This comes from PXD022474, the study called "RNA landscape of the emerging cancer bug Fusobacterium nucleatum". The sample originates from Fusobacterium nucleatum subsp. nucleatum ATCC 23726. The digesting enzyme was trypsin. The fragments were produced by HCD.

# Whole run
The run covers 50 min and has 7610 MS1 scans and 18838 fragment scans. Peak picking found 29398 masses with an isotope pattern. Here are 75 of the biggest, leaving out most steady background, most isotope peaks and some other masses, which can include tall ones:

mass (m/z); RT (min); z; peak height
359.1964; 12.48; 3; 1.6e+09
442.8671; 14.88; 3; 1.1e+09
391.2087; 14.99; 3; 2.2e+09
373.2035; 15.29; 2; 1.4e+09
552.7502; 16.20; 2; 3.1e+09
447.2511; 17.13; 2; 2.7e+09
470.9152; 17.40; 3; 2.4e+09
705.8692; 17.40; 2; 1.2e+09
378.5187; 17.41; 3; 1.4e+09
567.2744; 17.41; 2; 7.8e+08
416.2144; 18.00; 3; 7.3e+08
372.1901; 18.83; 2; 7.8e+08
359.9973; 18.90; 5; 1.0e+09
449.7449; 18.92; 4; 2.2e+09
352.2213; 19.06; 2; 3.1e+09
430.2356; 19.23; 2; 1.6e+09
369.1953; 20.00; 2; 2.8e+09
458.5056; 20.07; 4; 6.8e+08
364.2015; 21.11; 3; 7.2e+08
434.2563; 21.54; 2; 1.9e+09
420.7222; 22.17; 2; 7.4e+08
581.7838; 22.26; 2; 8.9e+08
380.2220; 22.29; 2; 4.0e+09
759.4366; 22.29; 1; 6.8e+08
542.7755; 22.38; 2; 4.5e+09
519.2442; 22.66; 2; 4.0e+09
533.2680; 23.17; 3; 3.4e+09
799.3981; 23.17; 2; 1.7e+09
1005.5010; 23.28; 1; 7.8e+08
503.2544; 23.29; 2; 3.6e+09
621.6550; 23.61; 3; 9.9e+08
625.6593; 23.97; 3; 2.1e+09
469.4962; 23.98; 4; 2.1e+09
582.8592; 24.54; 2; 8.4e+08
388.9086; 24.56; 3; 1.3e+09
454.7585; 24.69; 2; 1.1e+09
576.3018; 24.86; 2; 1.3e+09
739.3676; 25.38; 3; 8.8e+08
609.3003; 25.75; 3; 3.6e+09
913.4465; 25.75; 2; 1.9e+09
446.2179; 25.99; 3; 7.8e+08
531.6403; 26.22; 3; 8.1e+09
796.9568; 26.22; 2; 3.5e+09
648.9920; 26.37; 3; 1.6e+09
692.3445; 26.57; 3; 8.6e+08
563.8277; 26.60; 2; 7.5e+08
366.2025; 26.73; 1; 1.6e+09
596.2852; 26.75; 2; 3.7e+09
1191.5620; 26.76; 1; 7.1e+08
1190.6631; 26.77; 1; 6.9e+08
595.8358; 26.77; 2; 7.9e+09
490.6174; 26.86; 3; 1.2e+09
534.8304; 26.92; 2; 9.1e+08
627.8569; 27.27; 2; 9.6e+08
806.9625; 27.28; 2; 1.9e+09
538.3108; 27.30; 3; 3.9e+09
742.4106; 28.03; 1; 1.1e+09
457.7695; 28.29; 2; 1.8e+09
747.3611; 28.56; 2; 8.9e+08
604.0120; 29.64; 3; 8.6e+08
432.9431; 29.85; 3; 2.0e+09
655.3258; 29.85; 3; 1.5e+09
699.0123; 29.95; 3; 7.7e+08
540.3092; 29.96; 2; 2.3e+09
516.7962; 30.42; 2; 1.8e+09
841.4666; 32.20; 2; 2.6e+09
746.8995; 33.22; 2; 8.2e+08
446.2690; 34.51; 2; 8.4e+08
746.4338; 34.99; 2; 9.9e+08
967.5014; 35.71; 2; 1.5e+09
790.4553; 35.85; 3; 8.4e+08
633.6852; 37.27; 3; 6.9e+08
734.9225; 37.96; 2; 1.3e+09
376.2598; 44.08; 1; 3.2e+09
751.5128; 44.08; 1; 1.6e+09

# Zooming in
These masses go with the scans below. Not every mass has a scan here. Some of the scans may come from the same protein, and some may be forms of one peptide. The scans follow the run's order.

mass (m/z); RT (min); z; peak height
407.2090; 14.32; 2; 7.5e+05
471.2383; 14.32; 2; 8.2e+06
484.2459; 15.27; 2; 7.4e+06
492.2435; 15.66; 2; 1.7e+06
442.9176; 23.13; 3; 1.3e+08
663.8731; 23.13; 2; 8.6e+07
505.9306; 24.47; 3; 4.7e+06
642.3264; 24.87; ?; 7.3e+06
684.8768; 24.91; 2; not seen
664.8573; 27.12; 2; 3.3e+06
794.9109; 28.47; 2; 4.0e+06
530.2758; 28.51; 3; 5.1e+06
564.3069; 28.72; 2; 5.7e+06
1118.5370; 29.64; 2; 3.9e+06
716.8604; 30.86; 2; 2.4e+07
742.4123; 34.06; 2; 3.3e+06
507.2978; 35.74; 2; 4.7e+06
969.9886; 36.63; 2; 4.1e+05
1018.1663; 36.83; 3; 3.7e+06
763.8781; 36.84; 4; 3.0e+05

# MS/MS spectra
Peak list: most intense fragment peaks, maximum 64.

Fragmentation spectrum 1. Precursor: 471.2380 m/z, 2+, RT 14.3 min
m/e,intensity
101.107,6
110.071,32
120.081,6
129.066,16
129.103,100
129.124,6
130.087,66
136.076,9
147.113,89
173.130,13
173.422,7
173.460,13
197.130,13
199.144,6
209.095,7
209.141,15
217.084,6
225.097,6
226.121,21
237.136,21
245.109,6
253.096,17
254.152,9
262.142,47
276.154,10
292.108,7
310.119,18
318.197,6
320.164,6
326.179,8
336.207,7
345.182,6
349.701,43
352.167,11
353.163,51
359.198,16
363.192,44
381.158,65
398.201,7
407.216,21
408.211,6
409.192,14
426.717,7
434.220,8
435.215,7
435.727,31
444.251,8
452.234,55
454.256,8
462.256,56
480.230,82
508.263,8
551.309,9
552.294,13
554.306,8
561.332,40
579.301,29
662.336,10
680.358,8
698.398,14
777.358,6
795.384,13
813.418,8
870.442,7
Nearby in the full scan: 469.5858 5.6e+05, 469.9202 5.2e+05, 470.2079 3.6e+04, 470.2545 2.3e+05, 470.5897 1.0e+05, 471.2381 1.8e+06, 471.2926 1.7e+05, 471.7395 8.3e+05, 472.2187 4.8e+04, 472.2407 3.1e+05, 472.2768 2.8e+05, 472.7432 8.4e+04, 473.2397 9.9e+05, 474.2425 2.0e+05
What it could be:
1. AGDHVVTDK: very strong
Labelled peaks: 147.113: y1 | 262.142: y2 | 363.192: y3 | 462.256: y4 | 561.332: y5 | 698.398: y6 | 349.701: y6^2 | 813.418: y7 | 407.216: y7^2 | 870.442: y8 | 435.727: y8^2 | 129.066: b2 | 381.158: b4 | 480.230: b5 | 579.301: b6 | 795.384: b8 | 129.103: y1-H2O | 130.087: y1-NH3 | 245.109: y2-NH3 | 345.182: y3-H2O | 444.251: y4-H2O | 398.201: y7-H2O^2 | 426.717: y8-H2O^2 | 662.336: b7-H2O | 777.358: b8-H2O | 353.163: a4 | 452.234: a5 | 199.144: internal-VV | 209.141: internal-HV-CO | 217.084: internal-TD | 237.136: internal-HV | 253.096: internal-DH | 310.119: internal-GDH | 336.207: internal-HVV | 352.167: internal-DHV | 101.107: immonium K | 110.071: immonium H

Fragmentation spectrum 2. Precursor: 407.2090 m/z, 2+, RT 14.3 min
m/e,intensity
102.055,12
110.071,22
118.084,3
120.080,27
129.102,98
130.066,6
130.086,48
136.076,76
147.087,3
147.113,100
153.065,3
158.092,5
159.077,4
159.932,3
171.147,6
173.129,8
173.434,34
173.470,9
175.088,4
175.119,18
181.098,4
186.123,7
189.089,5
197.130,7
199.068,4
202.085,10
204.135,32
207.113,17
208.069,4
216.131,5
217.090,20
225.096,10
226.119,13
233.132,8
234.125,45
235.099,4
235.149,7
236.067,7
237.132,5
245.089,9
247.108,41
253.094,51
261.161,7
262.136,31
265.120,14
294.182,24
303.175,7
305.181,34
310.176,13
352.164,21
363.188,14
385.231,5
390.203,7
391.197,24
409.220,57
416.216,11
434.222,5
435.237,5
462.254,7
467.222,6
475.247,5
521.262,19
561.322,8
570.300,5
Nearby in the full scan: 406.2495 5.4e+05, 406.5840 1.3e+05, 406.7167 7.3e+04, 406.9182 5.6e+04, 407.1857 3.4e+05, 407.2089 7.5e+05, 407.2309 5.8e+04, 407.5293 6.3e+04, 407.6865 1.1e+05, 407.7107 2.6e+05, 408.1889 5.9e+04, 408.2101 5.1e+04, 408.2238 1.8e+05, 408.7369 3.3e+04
Relative to scan 1, the neutral mass is about 128.06 Da lighter. The two peak together, so the shorter may have broken off the longer in the ion source. Recurring here: scan 1's y1, y2, y3, y4 and y5. Moved by the same mass: scan 1's b4 to 253.094 (b2 here), b5 to 352.164 (b3 here).
What it could be:
1. DHVVTDK: strong
Labelled peaks: 147.113: y1 | 262.136: y2 | 363.188: y3 | 462.254: y4 | 561.322: y5 | 253.094: b2 | 352.164: b3 | 226.119: b4^2 | 129.102: y1-H2O | 130.086: y1-NH3 | 225.096: a2 | 110.071: immonium H

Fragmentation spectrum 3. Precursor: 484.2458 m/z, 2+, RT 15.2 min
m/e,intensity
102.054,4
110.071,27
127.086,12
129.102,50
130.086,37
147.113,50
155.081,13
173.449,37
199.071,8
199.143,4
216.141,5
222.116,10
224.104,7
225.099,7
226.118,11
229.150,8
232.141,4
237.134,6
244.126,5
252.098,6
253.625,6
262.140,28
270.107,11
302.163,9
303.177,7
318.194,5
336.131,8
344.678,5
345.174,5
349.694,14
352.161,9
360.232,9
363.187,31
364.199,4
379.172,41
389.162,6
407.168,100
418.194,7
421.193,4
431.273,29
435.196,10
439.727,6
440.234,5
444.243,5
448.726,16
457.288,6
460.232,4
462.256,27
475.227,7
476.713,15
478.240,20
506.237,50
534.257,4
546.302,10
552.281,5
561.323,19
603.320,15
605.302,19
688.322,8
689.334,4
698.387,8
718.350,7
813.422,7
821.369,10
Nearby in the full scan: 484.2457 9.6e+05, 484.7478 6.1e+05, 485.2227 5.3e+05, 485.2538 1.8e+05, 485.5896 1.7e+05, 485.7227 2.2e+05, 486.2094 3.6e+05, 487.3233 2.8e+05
Against scan 1, this peptide measures about 26.02 Da heavier. Recurring here: that scan's y1, y2, y3, y4, y5, y6, y6^2 and y7. Moved by the same mass: that scan's b2 to 155.081, b4 to 407.168, b5 to 506.237, b6 to 605.302.
What it could be:
1. [+26.0157]-AGDHVVTDK: moderate
Labelled peaks: 147.113: y1 | 262.140: y2 | 363.187: y3 | 462.256: y4 | 561.323: y5 | 698.387: y6 | 349.694: y6^2 | 813.422: y7 | 155.081: b2 | 270.107: b3 | 407.168: b4 | 506.237: b5 | 253.625: b5^2 | 605.302: b6 | 821.369: b8 | 129.102: y1-H2O | 130.086: y1-NH3 | 244.126: y2-H2O | 345.174: y3-H2O | 444.243: y4-H2O | 252.098: b3-H2O | 389.162: b4-H2O | 344.678: b7-H2O^2 | 127.086: a2 | 379.172: a4 | 478.240: a5 | 199.143: internal-VV | 237.134: internal-HV | 352.161: internal-DHV | 110.071: immonium H

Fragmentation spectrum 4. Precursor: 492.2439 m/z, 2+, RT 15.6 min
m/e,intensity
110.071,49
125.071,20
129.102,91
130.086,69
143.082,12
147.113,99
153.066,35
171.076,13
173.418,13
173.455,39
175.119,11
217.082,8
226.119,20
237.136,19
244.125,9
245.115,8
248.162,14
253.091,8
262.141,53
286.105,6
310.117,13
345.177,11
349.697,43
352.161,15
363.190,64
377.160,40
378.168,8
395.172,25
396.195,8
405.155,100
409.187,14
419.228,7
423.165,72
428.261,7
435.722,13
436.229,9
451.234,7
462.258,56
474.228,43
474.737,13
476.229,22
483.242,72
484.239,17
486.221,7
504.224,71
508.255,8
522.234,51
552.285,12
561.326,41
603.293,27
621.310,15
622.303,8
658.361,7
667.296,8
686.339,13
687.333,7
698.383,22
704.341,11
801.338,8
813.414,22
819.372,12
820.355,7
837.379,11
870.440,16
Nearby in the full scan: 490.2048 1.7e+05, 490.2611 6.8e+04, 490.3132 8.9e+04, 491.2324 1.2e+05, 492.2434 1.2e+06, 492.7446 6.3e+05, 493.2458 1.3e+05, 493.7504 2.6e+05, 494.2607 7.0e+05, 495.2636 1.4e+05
Against scan 1, the neutral mass is about 42.01 Da heavier. The peaks in common include scan 1's y3, y4, y5, y6, y6^2, y7, y8 and y8^2. Moved by the same mass: that scan's b2 to 171.076, b4 to 423.165, b5 to 522.234, b8 to 837.379.
What it could be:
1. [+42.0106]-AGDHVVTDK: strong
Labelled peaks: 147.113: y1 | 262.141: y2 | 363.190: y3 | 462.258: y4 | 561.326: y5 | 698.383: y6 | 349.697: y6^2 | 813.414: y7 | 870.440: y8 | 435.722: y8^2 | 171.076: b2 | 286.105: b3 | 423.165: b4 | 522.234: b5 | 837.379: b8 | 129.102: y1-H2O | 130.086: y1-NH3 | 245.115: y2-NH3 | 345.177: y3-H2O | 153.066: b2-H2O | 405.155: b4-H2O | 504.224: b5-H2O | 603.293: b6-H2O | 704.341: b7-H2O | 819.372: b8-H2O | 143.082: a2 | 395.172: a4 | 483.242: p-H2O^2 | 217.082: internal-TD | 237.136: internal-HV | 310.117: internal-GDH | 352.161: internal-DHV | 409.187: internal-GDHV | 451.234: internal-DHVV | 110.071: immonium H

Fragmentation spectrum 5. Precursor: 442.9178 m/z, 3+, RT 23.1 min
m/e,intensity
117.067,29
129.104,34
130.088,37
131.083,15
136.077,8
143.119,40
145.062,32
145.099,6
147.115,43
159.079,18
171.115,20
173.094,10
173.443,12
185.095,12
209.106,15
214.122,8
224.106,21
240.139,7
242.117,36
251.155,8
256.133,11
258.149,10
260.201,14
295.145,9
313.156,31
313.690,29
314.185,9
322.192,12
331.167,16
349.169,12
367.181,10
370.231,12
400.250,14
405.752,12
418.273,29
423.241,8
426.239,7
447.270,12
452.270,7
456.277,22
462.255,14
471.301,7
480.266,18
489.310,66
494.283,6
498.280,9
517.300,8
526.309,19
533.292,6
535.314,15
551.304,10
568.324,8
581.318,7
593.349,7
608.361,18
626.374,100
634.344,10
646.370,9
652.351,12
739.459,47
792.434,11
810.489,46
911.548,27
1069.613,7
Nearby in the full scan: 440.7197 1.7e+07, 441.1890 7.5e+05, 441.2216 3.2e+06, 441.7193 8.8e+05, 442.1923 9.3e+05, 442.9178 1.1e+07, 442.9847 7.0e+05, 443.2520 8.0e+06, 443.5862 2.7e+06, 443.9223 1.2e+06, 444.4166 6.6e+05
What it could be:
1. SGLGTTAIHAGTLK: very strong
Labelled peaks: 147.115: y1 | 260.201: y2 | 418.273: y4 | 489.310: y5 | 626.374: y6 | 313.690: y6^2 | 739.459: y7 | 370.231: y7^2 | 810.489: y8 | 405.752: y8^2 | 911.548: y9 | 456.277: y9^2 | 1069.613: y11 | 535.314: y11^2 | 145.062: b2 | 258.149: b3 | 129.104: y1-H2O | 130.088: y1-NH3 | 471.301: y5-H2O | 608.361: y6-H2O | 447.270: y9-H2O^2 | 526.309: y11-H2O^2 | 240.139: b3-H2O | 117.067: a2 | 131.083: internal-GT-CO | 143.119: internal-GL-CO | 145.099: internal-TA-CO | 159.079: internal-GT | 171.115: internal-GL | 173.094: internal-TA | 209.106: internal-HA | 251.155: internal-IH | 322.192: internal-AIH | 331.167: internal-GTTA | 367.181: internal-HAGT | 423.241: internal-TAIH

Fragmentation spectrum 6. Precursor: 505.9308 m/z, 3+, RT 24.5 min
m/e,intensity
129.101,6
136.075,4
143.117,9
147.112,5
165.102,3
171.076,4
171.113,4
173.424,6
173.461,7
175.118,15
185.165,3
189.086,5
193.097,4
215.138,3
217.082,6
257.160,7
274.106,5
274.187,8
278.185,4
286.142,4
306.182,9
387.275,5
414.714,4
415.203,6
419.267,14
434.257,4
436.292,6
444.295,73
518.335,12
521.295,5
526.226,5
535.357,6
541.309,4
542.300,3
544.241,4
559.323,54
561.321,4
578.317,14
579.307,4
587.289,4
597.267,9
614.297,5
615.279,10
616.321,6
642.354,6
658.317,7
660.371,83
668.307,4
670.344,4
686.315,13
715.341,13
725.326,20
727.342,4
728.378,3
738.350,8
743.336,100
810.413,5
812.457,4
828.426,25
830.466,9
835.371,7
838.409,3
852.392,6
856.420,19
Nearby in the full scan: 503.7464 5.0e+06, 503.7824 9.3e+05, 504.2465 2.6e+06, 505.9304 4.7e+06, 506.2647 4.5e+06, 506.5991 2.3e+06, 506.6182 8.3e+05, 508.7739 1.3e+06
What it could be:
1. EEREAAGITDGLVR: very strong
Labelled peaks: 175.118: y1 | 274.187: y2 | 387.275: y3 | 444.295: y4 | 559.323: y5 | 660.371: y6 | 830.466: y8 | 544.241: b4 | 615.279: b5 | 686.315: b6 | 743.336: b7 | 856.420: b8 | 257.160: y2-NH3 | 541.309: y5-H2O | 542.300: y5-NH3 | 642.354: y6-H2O | 812.457: y8-H2O | 526.226: b4-H2O | 597.267: b5-H2O | 668.307: b6-H2O | 725.326: b7-H2O | 838.409: b8-H2O | 658.317: a6 | 715.341: a7 | 828.426: a8 | 143.117: internal-GI-CO | 171.113: internal-GI | 189.086: internal-TD-CO | 217.082: internal-TD | 274.106: internal-TDG | 286.142: internal-DGL

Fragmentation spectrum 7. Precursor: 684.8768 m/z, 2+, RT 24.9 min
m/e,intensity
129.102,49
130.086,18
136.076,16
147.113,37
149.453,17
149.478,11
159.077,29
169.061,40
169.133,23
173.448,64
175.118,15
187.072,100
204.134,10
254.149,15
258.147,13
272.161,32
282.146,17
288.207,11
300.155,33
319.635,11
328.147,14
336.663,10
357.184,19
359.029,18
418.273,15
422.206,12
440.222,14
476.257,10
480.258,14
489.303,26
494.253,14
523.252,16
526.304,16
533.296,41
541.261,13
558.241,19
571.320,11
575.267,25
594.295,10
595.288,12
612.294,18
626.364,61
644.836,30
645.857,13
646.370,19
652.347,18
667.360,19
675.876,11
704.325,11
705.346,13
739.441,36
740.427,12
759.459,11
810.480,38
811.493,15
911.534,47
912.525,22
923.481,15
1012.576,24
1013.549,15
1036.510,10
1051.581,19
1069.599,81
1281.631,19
Compared with scan 5, the neutral mass is about 42.01 Da heavier. Shared peaks include that scan's y1, y4, y5, y6, y8, y9 and y11. Shifted by that mass: scan 5's b2 to 187.072, b3 to 300.155.
What it could be:
1. [+42.0106]-SGLGTTAIHAGTLK: strong
Labelled peaks: 147.113: y1 | 418.273: y4 | 489.303: y5 | 626.364: y6 | 739.441: y7 | 810.480: y8 | 911.534: y9 | 1012.576: y10 | 1069.599: y11 | 187.072: b2 | 300.155: b3 | 357.184: b4 | 476.257: b10^2 | 129.102: y1-H2O | 130.086: y1-NH3 | 1051.581: y11-H2O | 526.304: y11-H2O^2 | 169.061: b2-H2O | 282.146: b3-H2O | 440.222: b5-H2O | 541.261: b6-H2O | 612.294: b7-H2O | 159.077: a2 | 272.161: a3 | 675.876: p-H2O^2

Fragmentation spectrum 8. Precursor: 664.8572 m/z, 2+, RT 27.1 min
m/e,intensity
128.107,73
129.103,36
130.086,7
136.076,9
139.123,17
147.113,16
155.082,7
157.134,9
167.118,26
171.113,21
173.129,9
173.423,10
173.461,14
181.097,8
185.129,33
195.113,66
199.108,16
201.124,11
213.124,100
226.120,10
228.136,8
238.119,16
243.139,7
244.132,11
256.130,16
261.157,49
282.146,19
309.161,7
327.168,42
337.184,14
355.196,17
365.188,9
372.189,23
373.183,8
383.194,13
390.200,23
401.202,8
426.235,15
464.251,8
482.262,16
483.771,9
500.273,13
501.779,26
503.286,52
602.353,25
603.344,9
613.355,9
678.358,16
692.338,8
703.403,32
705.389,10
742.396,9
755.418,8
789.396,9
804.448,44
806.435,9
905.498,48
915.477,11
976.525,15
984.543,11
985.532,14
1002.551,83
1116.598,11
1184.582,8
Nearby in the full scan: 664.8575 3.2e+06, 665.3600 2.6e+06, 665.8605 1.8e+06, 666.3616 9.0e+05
What it could be:
1. [+42.0106]-LGNPTTTVLENK: strong
Labelled peaks: 147.113: y1 | 261.157: y2 | 390.200: y3 | 503.286: y4 | 602.353: y5 | 703.403: y6 | 804.448: y7 | 905.498: y8 | 1002.551: y9 | 501.779: y9^2 | 1116.598: y10 | 213.124: b2 | 327.168: b3 | 129.103: y1-H2O | 130.086: y1-NH3 | 244.132: y2-NH3 | 372.189: y3-H2O | 984.543: y9-H2O | 985.532: y9-NH3 | 195.113: b2-H2O | 309.161: b3-H2O | 128.107: a1 | 185.129: a2 | 171.113: internal-PT-CO | 173.129: internal-TV-CO | 181.097: internal-PT-H2O | 199.108: internal-PT | 201.124: internal-TV | 401.202: internal-PTTT | 500.273: internal-PTTTV | 613.355: internal-PTTTVL

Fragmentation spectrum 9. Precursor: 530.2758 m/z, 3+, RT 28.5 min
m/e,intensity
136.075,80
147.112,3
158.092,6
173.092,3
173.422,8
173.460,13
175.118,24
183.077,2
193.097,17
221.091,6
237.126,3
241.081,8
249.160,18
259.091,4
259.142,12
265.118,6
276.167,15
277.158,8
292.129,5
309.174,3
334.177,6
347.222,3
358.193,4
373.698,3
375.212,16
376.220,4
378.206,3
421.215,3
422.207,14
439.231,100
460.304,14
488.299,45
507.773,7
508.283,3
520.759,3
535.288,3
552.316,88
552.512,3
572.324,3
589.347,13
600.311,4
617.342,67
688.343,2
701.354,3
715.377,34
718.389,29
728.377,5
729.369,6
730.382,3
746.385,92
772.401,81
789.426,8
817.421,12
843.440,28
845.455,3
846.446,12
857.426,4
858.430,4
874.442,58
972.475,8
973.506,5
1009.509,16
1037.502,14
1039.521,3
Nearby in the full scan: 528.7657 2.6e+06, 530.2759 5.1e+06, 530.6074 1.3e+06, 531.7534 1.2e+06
What it could be:
1. RFALEEAGYIYTR: very strong
Labelled peaks: 175.118: y1 | 276.167: y2 | 439.231: y3 | 552.316: y4 | 715.377: y5 | 358.193: y5^2 | 772.401: y6 | 843.440: y7 | 972.475: y8 | 375.212: b3 | 488.299: b4 | 617.342: b5 | 309.174: b5^2 | 746.385: b6 | 373.698: b6^2 | 817.421: b7 | 874.442: b8 | 1037.502: b9 | 158.092: y1-NH3 | 259.142: y2-NH3 | 422.207: y3-NH3 | 535.288: y4-NH3 | 600.311: b5-NH3 | 728.377: b6-H2O | 347.222: a3 | 460.304: a4 | 589.347: a5 | 718.389: a6 | 789.426: a7 | 846.446: a8 | 1009.509: a9 | 193.097: internal-GY-CO | 221.091: internal-GY | 241.081: internal-EE-H2O | 259.091: internal-EE | 265.118: internal-YT | 292.129: internal-AGY | 334.177: internal-GYI | 378.206: internal-IYT | 136.075: immonium Y

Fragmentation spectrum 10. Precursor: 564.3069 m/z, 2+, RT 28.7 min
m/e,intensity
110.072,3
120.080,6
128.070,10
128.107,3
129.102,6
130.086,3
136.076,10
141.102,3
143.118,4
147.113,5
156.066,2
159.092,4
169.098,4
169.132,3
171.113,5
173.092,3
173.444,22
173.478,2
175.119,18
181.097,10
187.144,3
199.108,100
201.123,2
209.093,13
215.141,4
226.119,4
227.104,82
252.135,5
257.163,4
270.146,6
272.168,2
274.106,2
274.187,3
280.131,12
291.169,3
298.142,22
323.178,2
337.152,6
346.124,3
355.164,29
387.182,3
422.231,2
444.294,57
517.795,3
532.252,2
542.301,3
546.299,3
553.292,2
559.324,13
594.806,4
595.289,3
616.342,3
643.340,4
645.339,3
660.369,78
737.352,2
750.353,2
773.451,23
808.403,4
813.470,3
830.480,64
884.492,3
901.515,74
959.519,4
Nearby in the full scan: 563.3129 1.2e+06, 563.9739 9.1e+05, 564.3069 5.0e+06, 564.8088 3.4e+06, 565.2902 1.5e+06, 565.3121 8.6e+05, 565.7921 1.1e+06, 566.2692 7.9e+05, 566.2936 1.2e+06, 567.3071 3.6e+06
Against scan 6, the neutral mass is about 388.17 Da lighter. The peaks in common include that scan's y1, y2, y4, y5, y6 and y8. Shifted by that mass: scan 6's b4 to 156.066 (b1 here), b5 to 227.104 (b2 here), b6 to 298.142 (b3 here), b7 to 355.164 (b4 here).
What it could be:
1. [+26.0157]-EAAGITDGLVR: strong
Labelled peaks: 175.119: y1 | 274.187: y2 | 444.294: y4 | 559.324: y5 | 660.369: y6 | 773.451: y7 | 830.480: y8 | 901.515: y9 | 156.066: b1 | 227.104: b2 | 298.142: b3 | 355.164: b4 | 257.163: y2-NH3 | 542.301: y5-NH3 | 643.340: y6-NH3 | 884.492: y9-NH3 | 209.093: b2-H2O | 280.131: b3-H2O | 337.152: b4-H2O | 128.070: a1 | 199.108: a2 | 270.146: a3 | 143.118: internal-GI-CO | 171.113: internal-GI | 187.144: internal-IT-CO | 215.141: internal-IT | 274.106: internal-TDG

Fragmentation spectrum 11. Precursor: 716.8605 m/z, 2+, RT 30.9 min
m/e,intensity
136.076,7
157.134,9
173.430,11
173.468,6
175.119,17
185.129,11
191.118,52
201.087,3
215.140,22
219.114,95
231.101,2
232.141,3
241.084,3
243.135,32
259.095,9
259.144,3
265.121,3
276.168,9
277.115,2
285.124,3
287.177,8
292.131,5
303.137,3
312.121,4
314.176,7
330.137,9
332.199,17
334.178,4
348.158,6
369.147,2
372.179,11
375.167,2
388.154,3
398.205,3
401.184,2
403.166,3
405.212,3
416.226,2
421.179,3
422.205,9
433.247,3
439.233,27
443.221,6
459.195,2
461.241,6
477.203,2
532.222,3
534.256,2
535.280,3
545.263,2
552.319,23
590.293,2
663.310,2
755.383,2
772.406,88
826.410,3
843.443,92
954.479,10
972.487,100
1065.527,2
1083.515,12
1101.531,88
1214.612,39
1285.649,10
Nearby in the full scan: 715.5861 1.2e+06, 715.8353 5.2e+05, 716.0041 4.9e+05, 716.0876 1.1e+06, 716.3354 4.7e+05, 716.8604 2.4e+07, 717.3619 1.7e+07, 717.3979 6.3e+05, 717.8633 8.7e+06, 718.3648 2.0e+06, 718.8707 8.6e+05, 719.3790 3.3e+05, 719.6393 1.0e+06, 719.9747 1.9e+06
Against scan 9, this peptide measures about 156.10 Da lighter. The peaks in common include that scan's y1, y2, y3, y4, y6, y7 and y8. Moved by the same mass: that scan's b3 to 219.114 (b2 here), b4 to 332.199 (b3 here), b5 to 461.241 (b4 here), b6 to 590.293 (b5 here).
What it could be:
1. FALEEAGYIYTR: very strong
Labelled peaks: 175.119: y1 | 276.168: y2 | 439.233: y3 | 552.319: y4 | 772.406: y6 | 843.443: y7 | 972.487: y8 | 1101.531: y9 | 1214.612: y10 | 1285.649: y11 | 219.114: b2 | 332.199: b3 | 461.241: b4 | 590.293: b5 | 259.144: y2-NH3 | 422.205: y3-NH3 | 755.383: y6-NH3 | 826.410: y7-NH3 | 954.479: y8-H2O | 1083.515: y9-H2O | 191.118: a2 | 433.247: a4 | 157.134: internal-AL-CO | 185.129: internal-AL | 201.087: internal-EA | 215.140: internal-LE-CO | 231.101: internal-EE-CO | 241.084: internal-EE-H2O | 243.135: internal-LE | 259.095: internal-EE | 265.121: internal-YT | 292.131: internal-AGY | 314.176: internal-ALE | 334.178: internal-GYI | 372.179: internal-LEE | 136.076: immonium Y

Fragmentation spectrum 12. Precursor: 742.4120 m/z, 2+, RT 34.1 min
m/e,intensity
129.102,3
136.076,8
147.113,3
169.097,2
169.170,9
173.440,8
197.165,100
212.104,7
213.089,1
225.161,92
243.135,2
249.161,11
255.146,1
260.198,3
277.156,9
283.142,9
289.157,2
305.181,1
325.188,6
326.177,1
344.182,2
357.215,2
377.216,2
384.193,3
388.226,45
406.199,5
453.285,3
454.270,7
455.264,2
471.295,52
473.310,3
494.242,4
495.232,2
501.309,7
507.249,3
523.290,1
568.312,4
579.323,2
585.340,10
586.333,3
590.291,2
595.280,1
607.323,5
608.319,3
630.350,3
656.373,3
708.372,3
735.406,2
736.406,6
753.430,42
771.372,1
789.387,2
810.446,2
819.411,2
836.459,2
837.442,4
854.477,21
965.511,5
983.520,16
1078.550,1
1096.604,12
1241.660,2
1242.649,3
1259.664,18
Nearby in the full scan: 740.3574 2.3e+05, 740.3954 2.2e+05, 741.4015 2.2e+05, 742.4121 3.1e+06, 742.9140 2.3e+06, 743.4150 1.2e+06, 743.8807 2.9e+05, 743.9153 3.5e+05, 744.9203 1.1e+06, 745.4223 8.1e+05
What it could be:
1. [+26.0157]-VVYLETPANPNLK: strong
Labelled peaks: 147.113: y1 | 260.198: y2 | 471.295: y4 | 585.340: y5 | 656.373: y6 | 753.430: y7 | 377.216: y7^2 | 854.477: y8 | 983.520: y9 | 1096.604: y10 | 1259.664: y11 | 225.161: b2 | 388.226: b3 | 501.309: b4 | 630.350: b5 | 129.102: y1-H2O | 357.215: y3-NH3 | 453.285: y4-H2O | 454.270: y4-NH3 | 568.312: y5-NH3 | 736.406: y7-NH3 | 836.459: y8-H2O | 837.442: y8-NH3 | 965.511: y9-H2O | 1241.660: y11-H2O | 1242.649: y11-NH3 | 810.446: b7-H2O | 197.165: a2 | 169.097: internal-PA | 212.104: internal-NP | 243.135: internal-LE | 249.161: internal-YL-CO | 277.156: internal-YL | 283.142: internal-PAN | 325.188: internal-PNL | 344.182: internal-LET | 406.199: internal-YLE | 507.249: internal-YLET | 607.323: internal-PANPNL | 136.076: immonium Y

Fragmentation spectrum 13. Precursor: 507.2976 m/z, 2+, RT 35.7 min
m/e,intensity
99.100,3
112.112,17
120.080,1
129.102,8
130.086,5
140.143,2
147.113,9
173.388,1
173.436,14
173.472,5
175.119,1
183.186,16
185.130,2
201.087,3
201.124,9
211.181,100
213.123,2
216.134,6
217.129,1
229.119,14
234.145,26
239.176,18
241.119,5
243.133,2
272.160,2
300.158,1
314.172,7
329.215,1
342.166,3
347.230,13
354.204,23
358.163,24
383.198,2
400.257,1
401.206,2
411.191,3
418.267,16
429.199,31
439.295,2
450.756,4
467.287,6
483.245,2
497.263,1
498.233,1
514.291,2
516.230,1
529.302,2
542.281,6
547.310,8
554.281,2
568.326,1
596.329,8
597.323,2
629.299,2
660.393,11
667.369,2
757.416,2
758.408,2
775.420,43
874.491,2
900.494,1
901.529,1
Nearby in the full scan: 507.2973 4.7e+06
What it could be:
1. [+26.0157]-IVDLEALSK: strong
Labelled peaks: 147.113: y1 | 234.145: y2 | 347.230: y3 | 418.267: y4 | 547.310: y5 | 660.393: y6 | 775.420: y7 | 874.491: y8 | 239.176: b2 | 354.204: b3 | 467.287: b4 | 596.329: b5 | 667.369: b6 | 129.102: y1-H2O | 130.086: y1-NH3 | 216.134: y2-H2O | 329.215: y3-H2O | 400.257: y4-H2O | 201.124: y4-NH3^2 | 529.302: y5-H2O | 757.416: y7-H2O | 112.112: a1 | 211.181: a2 | 439.295: a4 | 185.130: internal-AL | 201.087: internal-EA | 229.119: internal-DL | 243.133: internal-LE | 272.160: internal-ALS | 314.172: internal-LEA | 358.163: internal-DLE | 401.206: internal-EALS | 429.199: internal-DLEA

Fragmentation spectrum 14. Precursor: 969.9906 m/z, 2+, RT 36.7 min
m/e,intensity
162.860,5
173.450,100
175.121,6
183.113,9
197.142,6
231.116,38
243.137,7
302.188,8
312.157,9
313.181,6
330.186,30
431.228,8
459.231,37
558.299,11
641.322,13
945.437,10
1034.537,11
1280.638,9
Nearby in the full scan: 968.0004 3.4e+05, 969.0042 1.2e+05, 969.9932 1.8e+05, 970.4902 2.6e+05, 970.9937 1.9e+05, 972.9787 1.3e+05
What it could be:
1. [+26.0157]-FGVEVTFVDTSNLEEVK: weak
Labelled peaks: 231.116: b2 | 330.186: b3 | 459.231: b4 | 558.299: b5 | 302.188: a3 | 243.137: internal-LE

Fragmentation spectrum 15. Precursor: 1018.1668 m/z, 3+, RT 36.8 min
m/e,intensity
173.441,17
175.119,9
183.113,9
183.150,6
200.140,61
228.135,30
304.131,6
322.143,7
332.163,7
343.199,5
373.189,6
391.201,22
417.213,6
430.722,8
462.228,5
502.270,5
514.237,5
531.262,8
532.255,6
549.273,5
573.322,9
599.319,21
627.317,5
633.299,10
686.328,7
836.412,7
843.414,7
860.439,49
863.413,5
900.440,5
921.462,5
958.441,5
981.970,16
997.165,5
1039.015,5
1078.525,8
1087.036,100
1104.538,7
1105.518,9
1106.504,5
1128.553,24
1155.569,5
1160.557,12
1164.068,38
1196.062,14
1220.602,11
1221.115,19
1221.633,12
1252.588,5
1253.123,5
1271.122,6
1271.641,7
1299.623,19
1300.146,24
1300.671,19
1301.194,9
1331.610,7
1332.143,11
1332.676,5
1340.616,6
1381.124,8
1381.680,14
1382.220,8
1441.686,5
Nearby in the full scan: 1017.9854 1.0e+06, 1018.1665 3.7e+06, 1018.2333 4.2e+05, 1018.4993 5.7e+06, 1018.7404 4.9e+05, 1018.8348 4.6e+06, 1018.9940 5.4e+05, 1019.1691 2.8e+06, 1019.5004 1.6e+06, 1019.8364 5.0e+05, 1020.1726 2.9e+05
What it could be:
1. NLYGTLAM[+15.9949]PIYQTSTFIFDSAEQGGRR: strong
Labelled peaks: 175.119: y1 | 573.322: y5 | 860.439: y8 | 430.722: y8^2 | 836.412: y15^2 | 900.440: y16^2 | 981.970: y17^2 | 1087.036: y19^2 | 1160.557: y20^2 | 1196.062: y21^2 | 228.135: b2 | 391.201: b3 | 549.273: b5 | 1381.680: b12 | 843.414: y8-NH3 | 958.441: y9-NH3 | 1104.538: y10-H2O | 1105.518: y10-NH3 | 1078.525: y19-NH3^2 | 1128.553: y20-CH4SO^2 | 373.189: b3-H2O | 531.262: b5-H2O | 863.413: b8-NH3 | 200.140: a2 | 304.131: internal-YGT-H2O | 322.143: internal-YGT | 332.163: internal-LAM[+15.9949] | 343.199: internal-GTLA | 502.270: internal-PIYQ

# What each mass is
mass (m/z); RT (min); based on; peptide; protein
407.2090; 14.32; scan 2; DHVVTDK; FN1419
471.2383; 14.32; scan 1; AGDHVVTDK; FN1419
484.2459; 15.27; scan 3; [+26.0157]-AGDHVVTDK (uncertain); FN1419, if the peptide is right
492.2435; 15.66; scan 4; [+42.0106]-AGDHVVTDK; FN1419
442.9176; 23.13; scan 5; SGLGTTAIHAGTLK; FN1419
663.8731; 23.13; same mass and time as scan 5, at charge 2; SGLGTTAIHAGTLK; FN1419
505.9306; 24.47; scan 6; EEREAAGITDGLVR; a variant or close relative of FN1419
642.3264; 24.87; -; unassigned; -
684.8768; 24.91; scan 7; [+42.0106]-SGLGTTAIHAGTLK; FN1419
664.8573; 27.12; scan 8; [+42.0106]-LGNPTTTVLENK; FN1419
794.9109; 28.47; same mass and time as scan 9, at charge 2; RFALEEAGYIYTR; FN1419
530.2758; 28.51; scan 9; RFALEEAGYIYTR; FN1419
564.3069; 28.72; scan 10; [+26.0157]-EAAGITDGLVR; a variant or close relative of FN1419
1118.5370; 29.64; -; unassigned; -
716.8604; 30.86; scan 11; FALEEAGYIYTR; FN1419
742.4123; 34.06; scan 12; [+26.0157]-VVYLETPANPNLK; FN1419
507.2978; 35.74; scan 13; [+26.0157]-IVDLEALSK; FN1419
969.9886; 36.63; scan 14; [+26.0157]-FGVEVTFVDTSNLEEVK (only a guess); FN1419, if the peptide is right
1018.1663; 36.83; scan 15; NLYGTLAM[+15.9949]PIYQTSTFIFDSAEQGGRR; FN1419
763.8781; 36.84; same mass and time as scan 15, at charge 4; NLYGTLAM[+15.9949]PIYQTSTFIFDSAEQGGRR; FN1419

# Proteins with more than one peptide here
- Scans 1, 2, 4, 5, 6, 7, 8, 9, 10, 11, 12, 13 and 15: 11 peptides of L-methionine gamma-lyase (FN1419, Q8RDT4) or of its close relatives. Scans 3 and 14 may belong here too.